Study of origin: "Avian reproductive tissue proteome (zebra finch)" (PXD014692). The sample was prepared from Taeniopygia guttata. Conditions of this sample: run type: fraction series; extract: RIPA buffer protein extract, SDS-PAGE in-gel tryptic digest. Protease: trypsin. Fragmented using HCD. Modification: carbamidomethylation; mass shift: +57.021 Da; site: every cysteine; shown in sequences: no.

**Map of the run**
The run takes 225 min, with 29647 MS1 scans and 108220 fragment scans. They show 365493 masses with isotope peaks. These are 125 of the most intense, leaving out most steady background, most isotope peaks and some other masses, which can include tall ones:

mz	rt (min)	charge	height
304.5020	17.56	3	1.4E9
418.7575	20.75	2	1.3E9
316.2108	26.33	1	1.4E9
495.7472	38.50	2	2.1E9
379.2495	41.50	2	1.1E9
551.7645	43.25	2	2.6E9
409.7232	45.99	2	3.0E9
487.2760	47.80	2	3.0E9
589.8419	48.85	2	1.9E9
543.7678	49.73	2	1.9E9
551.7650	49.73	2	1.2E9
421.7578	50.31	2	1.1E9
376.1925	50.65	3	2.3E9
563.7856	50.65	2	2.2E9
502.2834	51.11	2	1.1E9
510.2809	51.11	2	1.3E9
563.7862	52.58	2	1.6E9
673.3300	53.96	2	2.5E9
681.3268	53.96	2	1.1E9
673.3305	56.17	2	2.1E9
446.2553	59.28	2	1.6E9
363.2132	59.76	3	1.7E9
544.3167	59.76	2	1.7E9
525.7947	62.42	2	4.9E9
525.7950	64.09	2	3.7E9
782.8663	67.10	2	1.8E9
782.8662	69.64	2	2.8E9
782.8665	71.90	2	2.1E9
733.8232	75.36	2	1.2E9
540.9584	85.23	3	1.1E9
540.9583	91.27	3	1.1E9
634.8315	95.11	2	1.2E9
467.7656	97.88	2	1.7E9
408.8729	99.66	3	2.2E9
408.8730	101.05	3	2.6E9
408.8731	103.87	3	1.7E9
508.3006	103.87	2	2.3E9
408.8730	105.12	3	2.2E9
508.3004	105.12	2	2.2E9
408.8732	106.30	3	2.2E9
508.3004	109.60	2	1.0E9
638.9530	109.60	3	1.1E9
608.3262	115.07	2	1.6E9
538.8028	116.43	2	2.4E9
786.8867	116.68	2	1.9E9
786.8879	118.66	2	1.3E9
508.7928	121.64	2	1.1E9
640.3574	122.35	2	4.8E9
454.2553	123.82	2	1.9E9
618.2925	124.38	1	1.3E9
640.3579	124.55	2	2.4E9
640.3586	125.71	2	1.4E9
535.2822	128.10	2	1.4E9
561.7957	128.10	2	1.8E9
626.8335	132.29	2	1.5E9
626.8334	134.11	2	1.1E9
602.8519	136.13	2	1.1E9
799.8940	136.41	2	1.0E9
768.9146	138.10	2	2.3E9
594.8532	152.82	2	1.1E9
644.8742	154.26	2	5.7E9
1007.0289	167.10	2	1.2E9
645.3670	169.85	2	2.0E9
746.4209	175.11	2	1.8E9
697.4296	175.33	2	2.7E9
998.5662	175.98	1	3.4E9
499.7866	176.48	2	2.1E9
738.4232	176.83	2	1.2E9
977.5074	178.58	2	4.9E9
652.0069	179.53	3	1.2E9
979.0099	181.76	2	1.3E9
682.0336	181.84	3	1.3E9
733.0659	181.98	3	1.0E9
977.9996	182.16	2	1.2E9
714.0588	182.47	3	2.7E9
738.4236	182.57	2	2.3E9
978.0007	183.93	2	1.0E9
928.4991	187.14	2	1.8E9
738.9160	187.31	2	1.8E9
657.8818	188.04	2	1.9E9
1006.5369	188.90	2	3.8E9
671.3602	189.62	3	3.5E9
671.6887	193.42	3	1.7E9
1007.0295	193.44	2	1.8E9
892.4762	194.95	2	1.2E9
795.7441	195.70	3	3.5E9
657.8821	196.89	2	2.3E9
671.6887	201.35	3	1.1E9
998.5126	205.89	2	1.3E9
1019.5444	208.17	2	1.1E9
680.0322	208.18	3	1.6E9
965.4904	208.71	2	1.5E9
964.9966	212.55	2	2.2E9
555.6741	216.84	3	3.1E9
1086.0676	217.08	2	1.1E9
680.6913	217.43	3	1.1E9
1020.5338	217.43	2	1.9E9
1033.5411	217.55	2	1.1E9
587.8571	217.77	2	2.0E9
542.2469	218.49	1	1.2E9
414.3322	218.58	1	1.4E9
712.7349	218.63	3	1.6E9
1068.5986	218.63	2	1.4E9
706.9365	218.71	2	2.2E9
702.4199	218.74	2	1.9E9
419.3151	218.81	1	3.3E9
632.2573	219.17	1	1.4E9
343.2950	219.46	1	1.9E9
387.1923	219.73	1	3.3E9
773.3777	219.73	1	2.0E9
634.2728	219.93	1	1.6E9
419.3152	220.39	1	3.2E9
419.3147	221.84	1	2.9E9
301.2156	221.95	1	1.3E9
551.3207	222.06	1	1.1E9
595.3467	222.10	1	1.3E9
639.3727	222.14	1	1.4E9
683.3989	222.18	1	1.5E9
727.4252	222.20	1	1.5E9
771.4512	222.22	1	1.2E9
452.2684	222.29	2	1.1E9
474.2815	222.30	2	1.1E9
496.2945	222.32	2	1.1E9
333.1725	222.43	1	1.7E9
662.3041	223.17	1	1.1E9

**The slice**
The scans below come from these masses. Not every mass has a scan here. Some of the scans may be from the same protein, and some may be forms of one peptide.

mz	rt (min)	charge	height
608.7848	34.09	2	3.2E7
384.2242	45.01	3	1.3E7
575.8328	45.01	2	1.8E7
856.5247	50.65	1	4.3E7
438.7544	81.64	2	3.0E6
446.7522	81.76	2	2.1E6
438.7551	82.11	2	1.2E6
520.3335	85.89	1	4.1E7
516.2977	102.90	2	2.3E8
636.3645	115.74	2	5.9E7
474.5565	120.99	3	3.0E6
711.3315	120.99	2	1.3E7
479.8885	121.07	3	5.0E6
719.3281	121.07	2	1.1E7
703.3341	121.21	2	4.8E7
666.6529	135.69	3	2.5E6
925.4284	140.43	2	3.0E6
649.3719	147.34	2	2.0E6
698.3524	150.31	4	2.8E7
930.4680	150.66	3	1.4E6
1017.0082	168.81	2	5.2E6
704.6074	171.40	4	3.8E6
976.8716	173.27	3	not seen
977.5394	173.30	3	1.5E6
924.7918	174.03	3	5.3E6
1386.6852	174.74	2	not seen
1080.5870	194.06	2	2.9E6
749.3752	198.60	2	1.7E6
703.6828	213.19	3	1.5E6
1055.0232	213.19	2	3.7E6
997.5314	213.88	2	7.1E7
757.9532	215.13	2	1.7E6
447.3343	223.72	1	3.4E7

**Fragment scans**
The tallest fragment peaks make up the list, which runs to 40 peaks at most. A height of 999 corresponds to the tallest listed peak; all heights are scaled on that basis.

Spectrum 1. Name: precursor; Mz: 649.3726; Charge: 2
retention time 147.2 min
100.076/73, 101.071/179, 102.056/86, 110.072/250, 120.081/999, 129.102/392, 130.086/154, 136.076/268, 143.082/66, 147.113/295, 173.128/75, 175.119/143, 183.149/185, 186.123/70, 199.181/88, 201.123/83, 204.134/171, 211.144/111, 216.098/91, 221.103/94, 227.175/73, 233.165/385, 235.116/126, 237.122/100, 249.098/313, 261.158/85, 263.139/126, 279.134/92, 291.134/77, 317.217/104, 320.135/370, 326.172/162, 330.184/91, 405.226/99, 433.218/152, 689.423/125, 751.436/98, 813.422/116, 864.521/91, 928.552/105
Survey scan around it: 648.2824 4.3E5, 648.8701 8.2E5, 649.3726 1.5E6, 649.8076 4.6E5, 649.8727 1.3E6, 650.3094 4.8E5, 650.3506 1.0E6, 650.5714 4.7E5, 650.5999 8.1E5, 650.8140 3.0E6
Match: [Delta:H(2)C(2)]-LADLQIEQLTK, about even, 40% / another sequence or form, about even, 60%
Ions assigned:
147.113 y(1)
211.144 b(2)
326.172 b(3)
129.102 y(1)-18
130.086 y(1)-17
183.149 a(2)
101.071 Q immonium
102.056 E immonium

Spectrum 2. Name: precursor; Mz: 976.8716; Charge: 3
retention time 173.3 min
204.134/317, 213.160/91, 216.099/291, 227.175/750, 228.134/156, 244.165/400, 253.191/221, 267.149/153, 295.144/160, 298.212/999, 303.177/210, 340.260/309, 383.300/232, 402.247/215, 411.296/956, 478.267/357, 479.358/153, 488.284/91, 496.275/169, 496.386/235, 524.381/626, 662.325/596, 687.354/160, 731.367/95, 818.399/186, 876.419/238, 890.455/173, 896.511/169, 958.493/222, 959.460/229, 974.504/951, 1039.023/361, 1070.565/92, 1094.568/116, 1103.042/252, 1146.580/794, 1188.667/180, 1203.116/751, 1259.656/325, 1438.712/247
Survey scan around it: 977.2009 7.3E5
Match: ALLLLLSQEPAGQRPPAAAAAAGLSEEQR, highly likely, 90%
Ions assigned:
303.177 y(2)
818.399 y(7)
1438.712 y(15)
890.455 y(18)^2+
974.504 y(20)^2+
1039.023 y(21)^2+
1103.042 y(22)^2+
1146.580 y(23)^2+
1203.116 y(24)^2+
1259.656 y(25)^2+
298.212 b(3)
411.296 b(4)
524.381 b(5)
662.325 y(14)-18^2+
383.300 a(4)
496.386 a(5)
216.099 int. SQ
227.175 int. LL
340.260 int. LLL

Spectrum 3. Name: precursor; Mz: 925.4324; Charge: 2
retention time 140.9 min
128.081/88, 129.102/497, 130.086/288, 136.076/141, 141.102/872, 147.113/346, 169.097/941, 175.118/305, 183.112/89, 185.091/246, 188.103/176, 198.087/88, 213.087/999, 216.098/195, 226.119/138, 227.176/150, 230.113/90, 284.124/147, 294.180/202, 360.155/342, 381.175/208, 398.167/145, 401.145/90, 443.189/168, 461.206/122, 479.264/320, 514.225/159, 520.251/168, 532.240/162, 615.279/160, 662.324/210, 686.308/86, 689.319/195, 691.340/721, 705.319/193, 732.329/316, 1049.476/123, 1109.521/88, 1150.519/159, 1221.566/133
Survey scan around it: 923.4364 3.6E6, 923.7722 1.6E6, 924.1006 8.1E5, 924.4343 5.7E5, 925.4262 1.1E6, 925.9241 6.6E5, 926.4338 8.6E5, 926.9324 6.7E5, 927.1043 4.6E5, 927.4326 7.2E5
Match: not identified

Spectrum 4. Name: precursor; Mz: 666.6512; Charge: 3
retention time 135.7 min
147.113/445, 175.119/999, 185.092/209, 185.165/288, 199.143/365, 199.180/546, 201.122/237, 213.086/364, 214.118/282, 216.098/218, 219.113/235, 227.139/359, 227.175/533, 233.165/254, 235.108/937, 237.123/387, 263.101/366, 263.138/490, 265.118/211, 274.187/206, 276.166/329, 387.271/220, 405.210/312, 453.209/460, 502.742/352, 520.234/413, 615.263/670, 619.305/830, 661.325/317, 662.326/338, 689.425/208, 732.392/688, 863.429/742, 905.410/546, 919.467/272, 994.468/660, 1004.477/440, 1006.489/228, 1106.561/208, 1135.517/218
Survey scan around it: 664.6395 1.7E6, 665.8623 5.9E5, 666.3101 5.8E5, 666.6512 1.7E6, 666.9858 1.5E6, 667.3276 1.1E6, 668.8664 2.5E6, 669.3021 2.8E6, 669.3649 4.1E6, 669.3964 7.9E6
Match: HAHLTDTEVMMLVDETR, almost certain, 99%
Ions assigned:
175.119 y(1)
276.166 y(2)
405.210 y(3)
520.234 y(4)
619.305 y(5)
732.392 y(6)
863.429 y(7)
994.468 y(8)
905.410 b(8)
453.209 b(8)^2+
1004.477 b(9)
502.742 b(9)^2+
1135.517 b(10)

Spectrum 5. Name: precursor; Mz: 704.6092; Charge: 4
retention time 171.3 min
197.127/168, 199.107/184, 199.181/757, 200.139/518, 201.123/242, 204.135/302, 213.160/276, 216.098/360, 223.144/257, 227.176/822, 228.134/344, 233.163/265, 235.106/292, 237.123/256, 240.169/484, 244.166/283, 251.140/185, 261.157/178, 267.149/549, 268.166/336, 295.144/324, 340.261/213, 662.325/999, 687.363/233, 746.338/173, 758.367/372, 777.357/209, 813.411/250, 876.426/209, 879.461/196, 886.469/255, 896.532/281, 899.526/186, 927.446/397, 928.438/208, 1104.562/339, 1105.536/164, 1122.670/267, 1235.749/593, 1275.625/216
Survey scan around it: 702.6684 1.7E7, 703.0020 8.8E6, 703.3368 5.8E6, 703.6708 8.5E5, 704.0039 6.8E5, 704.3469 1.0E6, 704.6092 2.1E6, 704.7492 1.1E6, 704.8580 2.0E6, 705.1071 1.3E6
Match: [Delta:H(2)C(2)]-QLVVLDEEHEGISPDELKDELPER, less likely, 30% / another sequence or form, more likely than not, 70%
Ions assigned:
758.367 y(6)
886.469 y(7)
746.338 y(19)^3+
268.166 b(2)
1275.625 b(11)
662.325 y(11)-17^2+
251.140 b(2)-17
240.169 a(2)

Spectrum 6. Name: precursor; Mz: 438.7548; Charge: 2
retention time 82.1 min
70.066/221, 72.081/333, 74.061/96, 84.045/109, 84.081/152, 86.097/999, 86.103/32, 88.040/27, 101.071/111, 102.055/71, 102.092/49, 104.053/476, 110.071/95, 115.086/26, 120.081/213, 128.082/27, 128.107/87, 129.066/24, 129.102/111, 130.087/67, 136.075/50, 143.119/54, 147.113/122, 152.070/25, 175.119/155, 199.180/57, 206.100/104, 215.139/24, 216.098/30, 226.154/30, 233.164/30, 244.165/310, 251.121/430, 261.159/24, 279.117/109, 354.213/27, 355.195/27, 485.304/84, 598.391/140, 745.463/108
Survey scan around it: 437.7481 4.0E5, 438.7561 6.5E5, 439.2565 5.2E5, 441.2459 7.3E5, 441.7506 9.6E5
Match: MFILQPK, almost certain, 99%
Ions assigned:
147.113 y(1)
244.165 y(2)
485.304 y(4)
598.391 y(5)
745.463 y(6)
279.117 b(2)
129.102 y(1)-18
130.087 y(1)-17
226.154 y(2)-18
354.213 y(3)-18
355.195 y(3)-17
251.121 a(2)
233.164 int. FI-28
261.159 int. FI
70.066 P immonium
84.045 Q-17 immonium
84.081 K-17 immonium
86.097 L/I immonium
101.071 Q immonium
104.053 M immonium
120.081 F immonium

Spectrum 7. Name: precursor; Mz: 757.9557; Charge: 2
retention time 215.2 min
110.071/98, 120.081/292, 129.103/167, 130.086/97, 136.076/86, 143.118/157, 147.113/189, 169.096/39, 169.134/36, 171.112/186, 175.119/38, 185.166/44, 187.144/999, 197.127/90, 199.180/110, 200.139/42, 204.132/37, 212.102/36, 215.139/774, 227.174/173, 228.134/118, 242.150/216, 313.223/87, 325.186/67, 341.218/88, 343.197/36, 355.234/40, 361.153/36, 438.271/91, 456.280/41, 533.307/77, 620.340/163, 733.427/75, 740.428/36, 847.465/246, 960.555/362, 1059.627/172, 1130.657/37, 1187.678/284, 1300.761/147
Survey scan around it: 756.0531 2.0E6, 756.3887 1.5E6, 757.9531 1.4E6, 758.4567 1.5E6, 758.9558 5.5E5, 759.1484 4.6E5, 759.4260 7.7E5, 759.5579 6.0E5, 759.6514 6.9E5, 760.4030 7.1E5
Match: TLLGAVLNISCLLK, almost certain, 99%
Ions assigned:
147.113 y(1)
533.307 y(4)
620.340 y(5)
733.427 y(6)
847.465 y(7)
960.555 y(8)
1059.627 y(9)
1130.657 y(10)
1187.678 y(11)
1300.761 y(12)
215.139 b(2)
456.280 b(5)
129.103 y(1)-18
130.086 y(1)-17
197.127 b(2)-18
438.271 b(5)-18
187.144 a(2)
143.118 int. LG-28
171.112 int. LG
199.180 int. LL-28
200.139 int. LN-28
227.174 int. LL
228.134 int. LN
242.150 int. LGA
341.218 int. LNI
355.234 int. LLGA
361.153 int. ISC

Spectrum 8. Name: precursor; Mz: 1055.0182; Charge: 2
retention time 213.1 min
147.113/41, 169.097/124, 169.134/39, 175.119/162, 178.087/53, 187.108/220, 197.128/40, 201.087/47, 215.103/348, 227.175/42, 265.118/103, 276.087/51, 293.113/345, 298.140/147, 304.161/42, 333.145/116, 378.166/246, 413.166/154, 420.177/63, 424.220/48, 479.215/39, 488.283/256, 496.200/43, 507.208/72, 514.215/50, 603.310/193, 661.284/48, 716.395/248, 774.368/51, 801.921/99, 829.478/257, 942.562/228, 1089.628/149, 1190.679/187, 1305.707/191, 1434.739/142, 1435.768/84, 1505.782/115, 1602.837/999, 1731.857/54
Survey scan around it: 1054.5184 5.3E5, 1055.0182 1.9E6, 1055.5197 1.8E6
Match: DVYEPAEDTFLLLDALER, almost certain, 99%
Ions assigned:
175.119 y(1)
304.161 y(2)
488.283 y(4)
603.310 y(5)
716.395 y(6)
829.478 y(7)
942.562 y(8)
1089.628 y(9)
1190.679 y(10)
1305.707 y(11)
1434.739 y(12)
1505.782 y(13)
1602.837 y(14)
801.921 y(14)^2+
215.103 b(2)
378.166 b(3)
507.208 b(4)
187.108 a(2)
479.215 a(4)
169.097 int. PA
201.087 int. AE
227.175 int. LL
265.118 int. YE-28
293.113 int. YE
298.140 int. EPA
413.166 int. PAED
514.215 int. PAEDT
661.284 int. PAEDTF

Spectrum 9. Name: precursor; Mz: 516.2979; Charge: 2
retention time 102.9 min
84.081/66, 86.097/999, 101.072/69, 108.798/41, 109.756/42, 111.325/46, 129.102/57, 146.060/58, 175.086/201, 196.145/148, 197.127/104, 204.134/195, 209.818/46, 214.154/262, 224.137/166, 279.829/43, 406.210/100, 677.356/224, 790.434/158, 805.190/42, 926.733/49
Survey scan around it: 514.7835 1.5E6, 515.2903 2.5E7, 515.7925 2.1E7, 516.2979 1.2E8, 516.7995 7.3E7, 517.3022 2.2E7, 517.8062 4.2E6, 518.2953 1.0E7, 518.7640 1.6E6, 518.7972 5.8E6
Match: none found

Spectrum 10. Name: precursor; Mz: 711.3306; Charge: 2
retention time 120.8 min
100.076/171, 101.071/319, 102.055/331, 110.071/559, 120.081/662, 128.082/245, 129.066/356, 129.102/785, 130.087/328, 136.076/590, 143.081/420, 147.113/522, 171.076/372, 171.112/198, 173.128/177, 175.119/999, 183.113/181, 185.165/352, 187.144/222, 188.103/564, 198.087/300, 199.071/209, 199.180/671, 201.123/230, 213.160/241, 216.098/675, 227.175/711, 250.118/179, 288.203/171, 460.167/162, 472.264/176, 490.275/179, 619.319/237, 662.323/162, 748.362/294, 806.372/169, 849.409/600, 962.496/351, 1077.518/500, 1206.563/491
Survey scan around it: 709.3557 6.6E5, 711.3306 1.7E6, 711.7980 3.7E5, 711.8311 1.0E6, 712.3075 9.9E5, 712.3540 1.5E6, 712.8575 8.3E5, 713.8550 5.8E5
Match: NTEDLTEEW[Oxidation]LR, highly likely, 90%
Ions assigned:
175.119 y(1)
288.203 y(2)
490.275 y(3)
619.319 y(4)
748.362 y(5)
849.409 y(6)
962.496 y(7)
1077.518 y(8)
1206.563 y(9)
216.098 b(2)
460.167 b(4)
472.264 y(3)-18
198.087 b(2)-18
199.071 b(2)-17
188.103 a(2)
102.055 E immonium

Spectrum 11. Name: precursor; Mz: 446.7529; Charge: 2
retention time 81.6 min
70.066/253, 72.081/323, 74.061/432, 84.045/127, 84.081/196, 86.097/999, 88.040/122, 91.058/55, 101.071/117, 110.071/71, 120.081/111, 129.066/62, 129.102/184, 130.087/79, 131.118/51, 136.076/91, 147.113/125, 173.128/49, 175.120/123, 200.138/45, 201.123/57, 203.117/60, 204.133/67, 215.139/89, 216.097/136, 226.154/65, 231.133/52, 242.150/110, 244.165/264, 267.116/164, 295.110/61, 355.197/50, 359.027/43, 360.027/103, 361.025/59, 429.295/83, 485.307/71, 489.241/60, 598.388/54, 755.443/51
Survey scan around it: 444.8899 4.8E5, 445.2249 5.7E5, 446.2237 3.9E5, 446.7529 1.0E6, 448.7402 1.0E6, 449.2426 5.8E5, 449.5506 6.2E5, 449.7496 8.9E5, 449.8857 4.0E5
Compared with scan 6, this peptide measures about 16.00 Da heavier. Recurring here: that scan's y(1), y(2), y(4) and y(5). Shifted by that mass: that scan's b(2) to 295.110.
Match: M[Oxidation]FILQPK, almost certain, 98%
Ions assigned:
147.113 y(1)
244.165 y(2)
485.307 y(4)
598.388 y(5)
295.110 b(2)
129.102 y(1)-18
130.087 y(1)-17
226.154 y(2)-18
355.197 y(3)-17
267.116 a(2)
242.150 int. LQ
70.066 P immonium
84.045 Q-17 immonium
84.081 K-17 immonium
86.097 L/I immonium
101.071 Q immonium
120.081 F immonium

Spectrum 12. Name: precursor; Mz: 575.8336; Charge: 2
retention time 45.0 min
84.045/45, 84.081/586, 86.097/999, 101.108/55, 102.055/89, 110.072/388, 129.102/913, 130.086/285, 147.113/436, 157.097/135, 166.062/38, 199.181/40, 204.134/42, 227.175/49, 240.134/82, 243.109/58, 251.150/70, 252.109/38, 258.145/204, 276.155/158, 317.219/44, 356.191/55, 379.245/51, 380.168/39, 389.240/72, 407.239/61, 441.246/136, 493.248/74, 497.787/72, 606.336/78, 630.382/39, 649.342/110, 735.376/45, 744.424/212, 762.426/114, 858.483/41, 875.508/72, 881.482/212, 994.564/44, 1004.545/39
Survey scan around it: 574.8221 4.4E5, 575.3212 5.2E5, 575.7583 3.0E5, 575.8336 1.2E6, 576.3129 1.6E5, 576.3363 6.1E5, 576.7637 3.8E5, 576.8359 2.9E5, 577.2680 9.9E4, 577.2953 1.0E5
Match: GVIHNQLLEK, almost certain, 99%
Ions assigned:
147.113 y(1)
276.155 y(2)
389.240 y(3)
630.382 y(5)
744.424 y(6)
881.482 y(7)
441.246 y(7)^2+
994.564 y(8)
497.787 y(8)^2+
157.097 b(2)
407.239 b(4)
649.342 b(6)
762.426 b(7)
875.508 b(8)
1004.545 b(9)
130.086 y(1)-17
258.145 y(2)-18
858.483 b(8)-17
129.102 a(2)
379.245 a(4)
199.181 int. LL-28
227.175 int. LL
243.109 int. NQ
251.150 int. IH
252.109 int. HN
356.191 int. NQL
380.168 int. HNQ
493.248 int. IHNQ
84.045 E-18 immonium
84.081 K-17 immonium
86.097 L/I immonium
101.108 K immonium
102.055 E immonium
110.072 H immonium

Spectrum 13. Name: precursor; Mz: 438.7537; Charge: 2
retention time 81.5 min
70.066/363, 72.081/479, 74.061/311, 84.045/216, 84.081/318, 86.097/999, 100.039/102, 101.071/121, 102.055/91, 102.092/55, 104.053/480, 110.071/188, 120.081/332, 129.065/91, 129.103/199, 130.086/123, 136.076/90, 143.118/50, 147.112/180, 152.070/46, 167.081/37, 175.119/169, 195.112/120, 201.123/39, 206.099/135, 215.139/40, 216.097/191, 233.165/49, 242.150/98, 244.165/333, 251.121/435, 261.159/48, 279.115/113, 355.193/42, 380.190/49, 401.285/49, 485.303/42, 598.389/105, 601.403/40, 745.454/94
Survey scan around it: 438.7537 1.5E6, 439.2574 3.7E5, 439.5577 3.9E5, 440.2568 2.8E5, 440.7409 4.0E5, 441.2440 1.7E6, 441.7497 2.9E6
Same precursor as scan 6. The peaks in common include scan 6's b(2), y(1), y(2), y(4), y(5) and y(6).
Match: MFILQPK, almost certain, 99%
Ions assigned:
147.112 y(1)
244.165 y(2)
485.303 y(4)
598.389 y(5)
745.454 y(6)
279.115 b(2)
129.103 y(1)-18
130.086 y(1)-17
355.193 y(3)-17
251.121 a(2)
233.165 int. FI-28
242.150 int. LQ
261.159 int. FI
70.066 P immonium
84.045 Q-17 immonium
84.081 K-17 immonium
86.097 L/I immonium
101.071 Q immonium
104.053 M immonium
120.081 F immonium

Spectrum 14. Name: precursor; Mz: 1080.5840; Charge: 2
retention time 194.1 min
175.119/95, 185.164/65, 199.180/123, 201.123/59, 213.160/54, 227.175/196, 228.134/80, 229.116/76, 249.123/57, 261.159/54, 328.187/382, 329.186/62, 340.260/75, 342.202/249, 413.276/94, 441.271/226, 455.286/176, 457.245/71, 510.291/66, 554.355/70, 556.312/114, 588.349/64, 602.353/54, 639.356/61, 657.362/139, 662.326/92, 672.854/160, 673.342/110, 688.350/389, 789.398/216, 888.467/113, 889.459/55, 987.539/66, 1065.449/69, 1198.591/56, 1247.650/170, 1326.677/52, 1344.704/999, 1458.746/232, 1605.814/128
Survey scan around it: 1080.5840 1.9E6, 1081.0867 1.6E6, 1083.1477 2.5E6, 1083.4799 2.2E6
Match: VDLLLFNPPYVVTPSEEVK as its M+1 isotope, almost certain, 99%
Ions assigned:
688.350 y(6)
789.398 y(7)
888.467 y(8)
987.539 y(9)
1247.650 y(11)
1344.704 y(12)
672.854 y(12)^2+
1458.746 y(13)
1605.814 y(14)
328.187 b(3)
441.271 b(4)
554.355 b(5)
413.276 a(4)
199.180 int. LL-28
201.123 int. VT
227.175 int. LL
229.116 int. DL
261.159 int. LF
340.260 int. LLL
342.202 int. DLL
455.286 int. DLLL
457.245 int. PPYV
556.312 int. PPYVV
657.362 int. PPYVVT

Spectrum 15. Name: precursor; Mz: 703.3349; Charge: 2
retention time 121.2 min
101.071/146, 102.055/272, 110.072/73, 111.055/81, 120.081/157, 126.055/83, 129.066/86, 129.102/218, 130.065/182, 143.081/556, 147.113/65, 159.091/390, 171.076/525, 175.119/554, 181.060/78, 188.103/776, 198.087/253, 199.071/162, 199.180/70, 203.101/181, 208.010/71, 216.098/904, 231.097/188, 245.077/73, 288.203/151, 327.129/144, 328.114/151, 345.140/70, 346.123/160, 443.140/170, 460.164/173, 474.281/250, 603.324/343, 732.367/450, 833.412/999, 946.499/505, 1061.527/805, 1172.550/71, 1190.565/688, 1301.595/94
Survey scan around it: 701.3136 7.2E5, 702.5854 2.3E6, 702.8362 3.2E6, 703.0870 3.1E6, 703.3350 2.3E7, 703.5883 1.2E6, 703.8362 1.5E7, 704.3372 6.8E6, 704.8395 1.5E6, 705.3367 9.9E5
Compared with scan 10, this peptide measures about 15.99 Da lighter. The peaks in common include that scan's b(2), b(4), y(1) and y(2). Moved by the same mass: scan 10's y(3) to 474.281, y(4) to 603.324, y(5) to 732.367, y(6) to 833.412, y(7) to 946.499.
Match: NTEDLTEEWLR, almost certain, 99%
Ions assigned:
175.119 y(1)
288.203 y(2)
474.281 y(3)
603.324 y(4)
732.367 y(5)
833.412 y(6)
946.499 y(7)
1061.527 y(8)
1190.565 y(9)
216.098 b(2)
345.140 b(3)
460.164 b(4)
1172.550 y(9)-18
198.087 b(2)-18
199.071 b(2)-17
327.129 b(3)-18
328.114 b(3)-17
443.140 b(4)-17
188.103 a(2)
203.101 int. TE-28
231.097 int. TE
245.077 int. ED
346.123 int. TED
102.055 E immonium
159.091 W immonium

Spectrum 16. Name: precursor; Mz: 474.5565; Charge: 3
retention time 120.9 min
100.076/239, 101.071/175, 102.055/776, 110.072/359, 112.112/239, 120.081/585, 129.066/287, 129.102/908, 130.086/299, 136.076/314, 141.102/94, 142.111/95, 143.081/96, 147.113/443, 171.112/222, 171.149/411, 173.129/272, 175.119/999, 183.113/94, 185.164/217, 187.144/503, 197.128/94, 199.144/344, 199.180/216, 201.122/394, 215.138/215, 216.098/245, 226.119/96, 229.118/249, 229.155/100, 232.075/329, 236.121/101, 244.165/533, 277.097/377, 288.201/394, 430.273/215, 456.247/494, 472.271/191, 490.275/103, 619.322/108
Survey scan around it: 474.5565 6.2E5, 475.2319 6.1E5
Match: NTEDLTEEW[Oxidation]LR, about even, 40% / another sequence or form, about even, 60%
Ions assigned:
175.119 y(1)
288.201 y(2)
490.275 y(3)
619.322 y(4)
216.098 b(2)
102.055 E immonium

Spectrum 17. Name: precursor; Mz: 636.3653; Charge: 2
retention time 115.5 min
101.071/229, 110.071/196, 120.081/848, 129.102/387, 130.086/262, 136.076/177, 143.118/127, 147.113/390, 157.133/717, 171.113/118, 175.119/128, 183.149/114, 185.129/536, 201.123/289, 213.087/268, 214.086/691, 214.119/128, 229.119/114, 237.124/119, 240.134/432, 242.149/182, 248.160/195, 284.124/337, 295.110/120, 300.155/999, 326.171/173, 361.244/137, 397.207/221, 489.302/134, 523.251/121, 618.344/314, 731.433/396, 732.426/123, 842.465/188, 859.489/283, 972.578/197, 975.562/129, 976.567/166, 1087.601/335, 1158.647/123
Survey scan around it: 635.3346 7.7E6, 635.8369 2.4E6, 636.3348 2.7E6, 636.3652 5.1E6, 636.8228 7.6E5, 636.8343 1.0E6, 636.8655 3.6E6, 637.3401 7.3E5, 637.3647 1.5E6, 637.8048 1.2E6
Match: LADLQIEQLTK, almost certain, 99%
Ions assigned:
147.113 y(1)
248.160 y(2)
361.244 y(3)
489.302 y(4)
618.344 y(5)
731.433 y(6)
859.489 y(7)
972.578 y(8)
1087.601 y(9)
1158.647 y(10)
185.129 b(2)
300.155 b(3)
129.102 y(1)-18
130.086 y(1)-17
842.465 y(7)-17
157.133 a(2)
201.123 int. DL-28
229.119 int. DL
242.149 int. LQ
101.071 Q immonium

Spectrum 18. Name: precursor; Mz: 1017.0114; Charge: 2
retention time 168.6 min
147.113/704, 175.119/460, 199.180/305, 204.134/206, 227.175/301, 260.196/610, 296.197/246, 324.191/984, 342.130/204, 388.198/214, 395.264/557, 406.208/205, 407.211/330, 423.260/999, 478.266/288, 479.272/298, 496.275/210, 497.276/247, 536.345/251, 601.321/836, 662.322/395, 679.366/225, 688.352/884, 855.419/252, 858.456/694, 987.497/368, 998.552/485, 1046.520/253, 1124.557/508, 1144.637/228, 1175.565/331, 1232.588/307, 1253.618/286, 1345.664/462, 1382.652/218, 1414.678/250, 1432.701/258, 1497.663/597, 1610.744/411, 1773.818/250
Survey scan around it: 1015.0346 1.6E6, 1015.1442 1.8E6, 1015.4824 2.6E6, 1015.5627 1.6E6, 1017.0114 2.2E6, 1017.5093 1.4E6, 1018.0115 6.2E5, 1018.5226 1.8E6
Match: [Gln->pyro-Glu]-QLVVLDEEHEGISPDELK, almost certain, 99%
Ions assigned:
147.113 y(1)
260.196 y(2)
601.321 y(5)
688.352 y(6)
858.456 y(8)
987.497 y(9)
1124.557 y(10)
1253.618 y(11)
1382.652 y(12)
1497.663 y(13)
1610.744 y(14)
855.419 y(15)^2+
324.191 b(3)
423.260 b(4)
536.345 b(5)
1046.520 b(9)
1175.565 b(10)
1232.588 b(11)
1345.664 b(12)
1432.701 b(13)
1773.818 b(16)
1414.678 b(13)-18
296.197 a(3)
395.264 a(4)
342.130 int. PDE

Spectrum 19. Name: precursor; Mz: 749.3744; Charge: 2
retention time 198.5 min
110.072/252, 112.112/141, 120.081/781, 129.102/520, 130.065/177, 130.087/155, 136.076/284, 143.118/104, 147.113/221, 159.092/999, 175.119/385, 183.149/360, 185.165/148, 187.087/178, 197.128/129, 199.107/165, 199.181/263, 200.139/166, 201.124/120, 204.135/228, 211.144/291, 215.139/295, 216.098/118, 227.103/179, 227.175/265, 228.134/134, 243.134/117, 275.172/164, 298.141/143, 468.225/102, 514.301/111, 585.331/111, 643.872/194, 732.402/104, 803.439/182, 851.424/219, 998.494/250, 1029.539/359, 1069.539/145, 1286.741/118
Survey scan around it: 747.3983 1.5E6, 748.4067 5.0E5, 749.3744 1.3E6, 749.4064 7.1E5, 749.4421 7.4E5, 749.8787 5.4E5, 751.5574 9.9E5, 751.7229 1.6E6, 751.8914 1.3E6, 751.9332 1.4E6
Match: LEWAFSLFDVDR, highly likely, 90%
Ions assigned:
175.119 y(1)
851.424 y(7)
998.494 y(8)
1069.539 y(9)
243.134 b(2)
215.139 a(2)
120.081 F immonium
159.092 W immonium

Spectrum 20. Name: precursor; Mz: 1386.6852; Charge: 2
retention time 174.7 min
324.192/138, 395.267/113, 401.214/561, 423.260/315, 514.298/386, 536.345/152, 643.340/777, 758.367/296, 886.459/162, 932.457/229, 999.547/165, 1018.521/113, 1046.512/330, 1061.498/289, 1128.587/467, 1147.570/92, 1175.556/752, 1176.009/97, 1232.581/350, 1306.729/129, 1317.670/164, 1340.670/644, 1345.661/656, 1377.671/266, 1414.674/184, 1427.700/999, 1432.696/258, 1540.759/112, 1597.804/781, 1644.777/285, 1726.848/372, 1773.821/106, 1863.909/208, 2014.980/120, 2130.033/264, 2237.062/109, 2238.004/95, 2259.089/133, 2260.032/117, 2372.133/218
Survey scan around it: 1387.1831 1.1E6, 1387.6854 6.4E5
Compared with scan 18, the neutral mass is about 739.35 Da heavier. The peaks in common include scan 18's b(4), b(5), b(9), b(10), b(11), b(12), b(13) and b(16). Shifted by that mass: scan 18's y(1) to 886.459 (y(7) here), y(2) to 999.547 (y(8) here), y(5) to 1340.670 (y(11) here), y(6) to 1427.700 (y(12) here), y(8) to 1597.804 (y(14) here).
Match: [Gln->pyro-Glu]-QLVVLDEEHEGISPDELKDELPER, almost certain, 99%
Ions assigned:
401.214 y(3)
514.298 y(4)
643.340 y(5)
758.367 y(6)
886.459 y(7)
999.547 y(8)
1128.587 y(9)
1340.670 y(11)
1427.700 y(12)
1597.804 y(14)
1726.848 y(15)
1863.909 y(16)
932.457 y(16)^2+
1061.498 y(18)^2+
324.192 b(3)
423.260 b(4)
536.345 b(5)
1046.512 b(9)
1175.556 b(10)
1232.581 b(11)
1345.661 b(12)
1432.696 b(13)
1644.777 b(15)
1773.821 b(16)
2014.980 b(18)
2130.033 b(19)
2372.133 b(21)
1414.674 b(13)-18
395.267 a(4)
1018.521 a(9)
1317.670 a(12)
1377.671 precursor-18^2+

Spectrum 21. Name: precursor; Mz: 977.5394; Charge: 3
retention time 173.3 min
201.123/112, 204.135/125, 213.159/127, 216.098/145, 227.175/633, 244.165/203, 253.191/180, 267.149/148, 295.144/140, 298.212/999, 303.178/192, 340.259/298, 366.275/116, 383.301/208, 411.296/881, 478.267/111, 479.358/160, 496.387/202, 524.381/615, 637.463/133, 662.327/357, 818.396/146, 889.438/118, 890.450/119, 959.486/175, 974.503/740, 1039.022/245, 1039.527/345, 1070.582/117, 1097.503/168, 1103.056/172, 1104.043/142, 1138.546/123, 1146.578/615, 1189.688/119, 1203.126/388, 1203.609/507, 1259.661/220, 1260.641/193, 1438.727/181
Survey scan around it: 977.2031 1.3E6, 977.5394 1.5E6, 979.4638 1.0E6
Match: ALLLLLSQEPAGQRPPAAAAAAGLSEEQR as its M+2 isotope, highly likely, 90%
Ions assigned:
303.178 y(2)
818.396 y(7)
889.438 y(8)
1438.727 y(15)
890.450 y(18)^2+
974.503 y(20)^2+
1039.022 y(21)^2+
1103.056 y(22)^2+
1146.578 y(23)^2+
1203.126 y(24)^2+
1259.661 y(25)^2+
298.212 b(3)
411.296 b(4)
524.381 b(5)
637.463 b(6)
662.327 y(14)-18^2+
1189.688 b(12)-17
383.301 a(4)
496.387 a(5)
201.123 int. LS
216.098 int. SQ
227.175 int. LL
340.259 int. LLL
1039.527 y(21)^2+ iso1

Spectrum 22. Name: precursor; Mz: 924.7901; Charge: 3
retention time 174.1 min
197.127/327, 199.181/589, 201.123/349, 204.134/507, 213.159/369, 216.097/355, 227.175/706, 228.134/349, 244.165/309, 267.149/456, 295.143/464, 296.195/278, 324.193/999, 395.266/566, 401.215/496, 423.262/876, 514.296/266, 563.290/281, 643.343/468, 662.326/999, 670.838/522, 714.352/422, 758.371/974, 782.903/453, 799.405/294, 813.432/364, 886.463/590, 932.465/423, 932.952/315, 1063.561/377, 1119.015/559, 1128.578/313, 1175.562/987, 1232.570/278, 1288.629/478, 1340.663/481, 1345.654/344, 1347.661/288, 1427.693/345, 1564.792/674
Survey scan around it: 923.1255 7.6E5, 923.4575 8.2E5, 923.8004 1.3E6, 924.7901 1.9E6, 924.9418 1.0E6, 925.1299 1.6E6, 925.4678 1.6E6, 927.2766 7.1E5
Same neutral mass as scan 20, at another charge. Recurring here: that scan's y(4), y(5), y(6), y(7), y(9), y(11), y(12) and y(16)^2+.
Match: [Gln->pyro-Glu]-QLVVLDEEHEGISPDELKDELPER, almost certain, 99%
Ions assigned:
401.215 y(3)
514.296 y(4)
643.343 y(5)
758.371 y(6)
886.463 y(7)
1128.578 y(9)
1340.663 y(11)
670.838 y(11)^2+
1427.693 y(12)
714.352 y(12)^2+
799.405 y(14)^2+
932.465 y(16)^2+
1119.015 y(19)^2+
324.193 b(3)
423.262 b(4)
1175.562 b(10)
1232.570 b(11)
1345.654 b(12)
662.326 y(11)-17^2+
197.127 a(2)
296.195 a(3)
395.266 a(4)
201.123 int. IS
213.159 int. LV

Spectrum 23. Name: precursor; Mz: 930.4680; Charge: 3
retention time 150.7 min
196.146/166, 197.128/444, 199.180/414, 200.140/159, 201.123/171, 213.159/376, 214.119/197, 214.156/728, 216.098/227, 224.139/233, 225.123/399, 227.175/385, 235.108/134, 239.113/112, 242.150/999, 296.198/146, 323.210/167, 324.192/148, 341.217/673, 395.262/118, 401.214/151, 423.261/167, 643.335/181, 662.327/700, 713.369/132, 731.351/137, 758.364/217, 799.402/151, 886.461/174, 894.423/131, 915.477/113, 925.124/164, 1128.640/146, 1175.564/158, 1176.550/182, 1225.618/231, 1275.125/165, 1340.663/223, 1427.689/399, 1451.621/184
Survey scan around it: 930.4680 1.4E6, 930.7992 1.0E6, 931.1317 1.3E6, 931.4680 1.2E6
Compared with scan 20, this peptide measures about 17.03 Da heavier. Shared peaks include that scan's y(3), y(5), y(6), y(7), y(11) and y(12). Moved by the same mass: scan 20's b(3) to 341.217.
Match: QLVVLDEEHEGISPDELKDELPER, highly likely, 90%
Ions assigned:
401.214 y(3)
643.335 y(5)
758.364 y(6)
886.461 y(7)
1340.663 y(11)
1427.689 y(12)
799.402 y(14)^2+
1175.564 y(20)^2+
242.150 b(2)
341.217 b(3)
1225.618 y(10)-18
662.327 y(11)-17^2+
224.139 b(2)-18
225.123 b(2)-17
323.210 b(3)-18
324.192 b(3)-17
423.261 b(4)-17
214.156 a(2)
201.123 int. IS
213.159 int. LV

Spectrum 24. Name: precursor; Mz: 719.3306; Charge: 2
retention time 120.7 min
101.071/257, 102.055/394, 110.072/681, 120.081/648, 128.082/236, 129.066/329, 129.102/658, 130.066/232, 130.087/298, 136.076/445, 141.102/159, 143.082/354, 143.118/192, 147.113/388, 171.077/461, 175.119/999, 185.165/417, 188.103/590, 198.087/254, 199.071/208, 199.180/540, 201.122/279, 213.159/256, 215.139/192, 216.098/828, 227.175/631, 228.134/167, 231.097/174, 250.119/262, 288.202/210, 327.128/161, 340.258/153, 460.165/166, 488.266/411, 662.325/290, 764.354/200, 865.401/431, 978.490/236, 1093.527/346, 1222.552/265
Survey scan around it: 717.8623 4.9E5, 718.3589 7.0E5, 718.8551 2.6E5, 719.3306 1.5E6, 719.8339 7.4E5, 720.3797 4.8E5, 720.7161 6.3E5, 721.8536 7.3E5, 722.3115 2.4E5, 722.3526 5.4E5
Compared with scan 15, the neutral mass is about 31.99 Da heavier. The peaks in common include that scan's b(2), b(4), y(1) and y(2). Moved by the same mass: scan 15's y(5) to 764.354, y(6) to 865.401, y(7) to 978.490, y(8) to 1093.527, y(9) to 1222.552.
Match: NTEDLTEEW[Dioxidation]LR, highly likely, 85% / another sequence or form, less likely, 15%
Ions assigned:
175.119 y(1)
288.202 y(2)
764.354 y(5)
865.401 y(6)
978.490 y(7)
1093.527 y(8)
1222.552 y(9)
216.098 b(2)
460.165 b(4)
198.087 b(2)-18
199.071 b(2)-17
327.128 b(3)-18
188.103 a(2)
102.055 E immonium

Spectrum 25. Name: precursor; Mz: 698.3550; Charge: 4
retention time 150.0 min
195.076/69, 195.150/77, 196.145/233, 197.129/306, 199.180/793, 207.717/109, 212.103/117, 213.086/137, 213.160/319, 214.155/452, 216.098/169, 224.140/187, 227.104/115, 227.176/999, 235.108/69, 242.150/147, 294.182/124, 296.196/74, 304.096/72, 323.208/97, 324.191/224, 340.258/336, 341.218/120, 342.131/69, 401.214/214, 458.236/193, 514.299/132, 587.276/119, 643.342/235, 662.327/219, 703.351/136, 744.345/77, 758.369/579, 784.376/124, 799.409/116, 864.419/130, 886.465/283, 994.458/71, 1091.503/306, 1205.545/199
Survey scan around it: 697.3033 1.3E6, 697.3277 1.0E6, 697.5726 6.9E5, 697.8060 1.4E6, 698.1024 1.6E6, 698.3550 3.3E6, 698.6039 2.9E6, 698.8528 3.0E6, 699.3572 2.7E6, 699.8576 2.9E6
Match: QLVVLDEEHEGISPDELKDELPER as its M+1 isotope, highly likely, 90%
Ions assigned:
401.214 y(3)
514.299 y(4)
643.342 y(5)
758.369 y(6)
886.465 y(7)
799.409 y(14)^2+
242.150 b(2)
341.218 b(3)
662.327 y(11)-17^2+
224.140 b(2)-18
323.208 b(3)-18
324.191 b(3)-17
214.155 a(2)
342.131 int. PDE

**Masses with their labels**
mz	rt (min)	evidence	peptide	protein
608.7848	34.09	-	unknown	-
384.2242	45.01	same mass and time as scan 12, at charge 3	GVIHNQLLEK	PFDN1
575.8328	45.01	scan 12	GVIHNQLLEK	PFDN1
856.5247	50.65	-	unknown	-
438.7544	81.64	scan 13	MFILQPK	PFDN1
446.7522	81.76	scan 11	M[Oxidation]FILQPK	PFDN1
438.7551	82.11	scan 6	MFILQPK	PFDN1
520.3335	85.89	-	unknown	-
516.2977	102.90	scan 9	unknown	-
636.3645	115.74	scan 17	LADLQIEQLTK	PFDN1
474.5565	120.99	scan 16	NTEDLTEEW[Oxidation]LR (only a guess)	GMFB, if the peptide is right
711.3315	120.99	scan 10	NTEDLTEEW[Oxidation]LR	GMFB
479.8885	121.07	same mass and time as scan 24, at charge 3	NTEDLTEEW[Dioxidation]LR	GMFB
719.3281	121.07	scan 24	NTEDLTEEW[Dioxidation]LR	GMFB
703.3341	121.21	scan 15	NTEDLTEEWLR	GMFB
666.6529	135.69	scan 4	HAHLTDTEVMMLVDETR	PFDN1
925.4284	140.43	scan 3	unknown	-
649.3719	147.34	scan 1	[Delta:H(2)C(2)]-LADLQIEQLTK (only a guess)	PFDN1, if the peptide is right
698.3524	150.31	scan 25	QLVVLDEEHEGISPDELKDELPER as its M+1 isotope	GMFB
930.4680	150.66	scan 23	QLVVLDEEHEGISPDELKDELPER	GMFB
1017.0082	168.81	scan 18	[Gln->pyro-Glu]-QLVVLDEEHEGISPDELK	GMFB
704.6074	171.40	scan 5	[Delta:H(2)C(2)]-QLVVLDEEHEGISPDELKDELPER (only a guess)	GMFB, if the peptide is right
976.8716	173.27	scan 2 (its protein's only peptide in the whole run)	ALLLLLSQEPAGQRPPAAAAAAGLSEEQR	TTC9 (rests on one peptide)
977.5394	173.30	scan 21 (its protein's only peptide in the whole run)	ALLLLLSQEPAGQRPPAAAAAAGLSEEQR as its M+2 isotope	TTC9 (rests on one peptide)
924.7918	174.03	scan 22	[Gln->pyro-Glu]-QLVVLDEEHEGISPDELKDELPER	GMFB
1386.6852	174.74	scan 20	[Gln->pyro-Glu]-QLVVLDEEHEGISPDELKDELPER	GMFB
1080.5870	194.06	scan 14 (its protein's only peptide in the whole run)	VDLLLFNPPYVVTPSEEVK as its M+1 isotope	N6AMT1 (rests on one peptide)
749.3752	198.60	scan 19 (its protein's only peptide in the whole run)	LEWAFSLFDVDR	EF-hand domain-containing protein (A0A674HUI8) (rests on one peptide)
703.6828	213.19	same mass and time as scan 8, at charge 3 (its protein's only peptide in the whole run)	DVYEPAEDTFLLLDALER	N6AMT1 (rests on one peptide)
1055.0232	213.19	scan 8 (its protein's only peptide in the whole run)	DVYEPAEDTFLLLDALER	N6AMT1 (rests on one peptide)
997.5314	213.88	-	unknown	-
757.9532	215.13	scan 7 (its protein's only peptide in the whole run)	TLLGAVLNISCLLK	UBE4A (rests on one peptide)
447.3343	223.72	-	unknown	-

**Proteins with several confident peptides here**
- Scans 4, 6, 11, 12, 13 and 17: 4 peptides of Prefoldin subunit 1 (PFDN1, B5G1I3). These scans cover residues 29-39, 43-59 and 67-83 of its 122 residues. Scan 1 may belong here too.
- Scans 8 and 14: 2 peptides of Methyltransferase HEMK2 (N6AMT1, A0A674H854). These scans cover residues 65-82 and 163-181 of its 261 residues.
- Scans 10, 15, 18, 20, 22, 23, 24 and 25: 3 peptides of Glia maturation factor (GMFB, A0A674HSE9). These scans cover residues 41-64 and 125-135 of its 142 residues. Scans 5 and 16 may belong here too.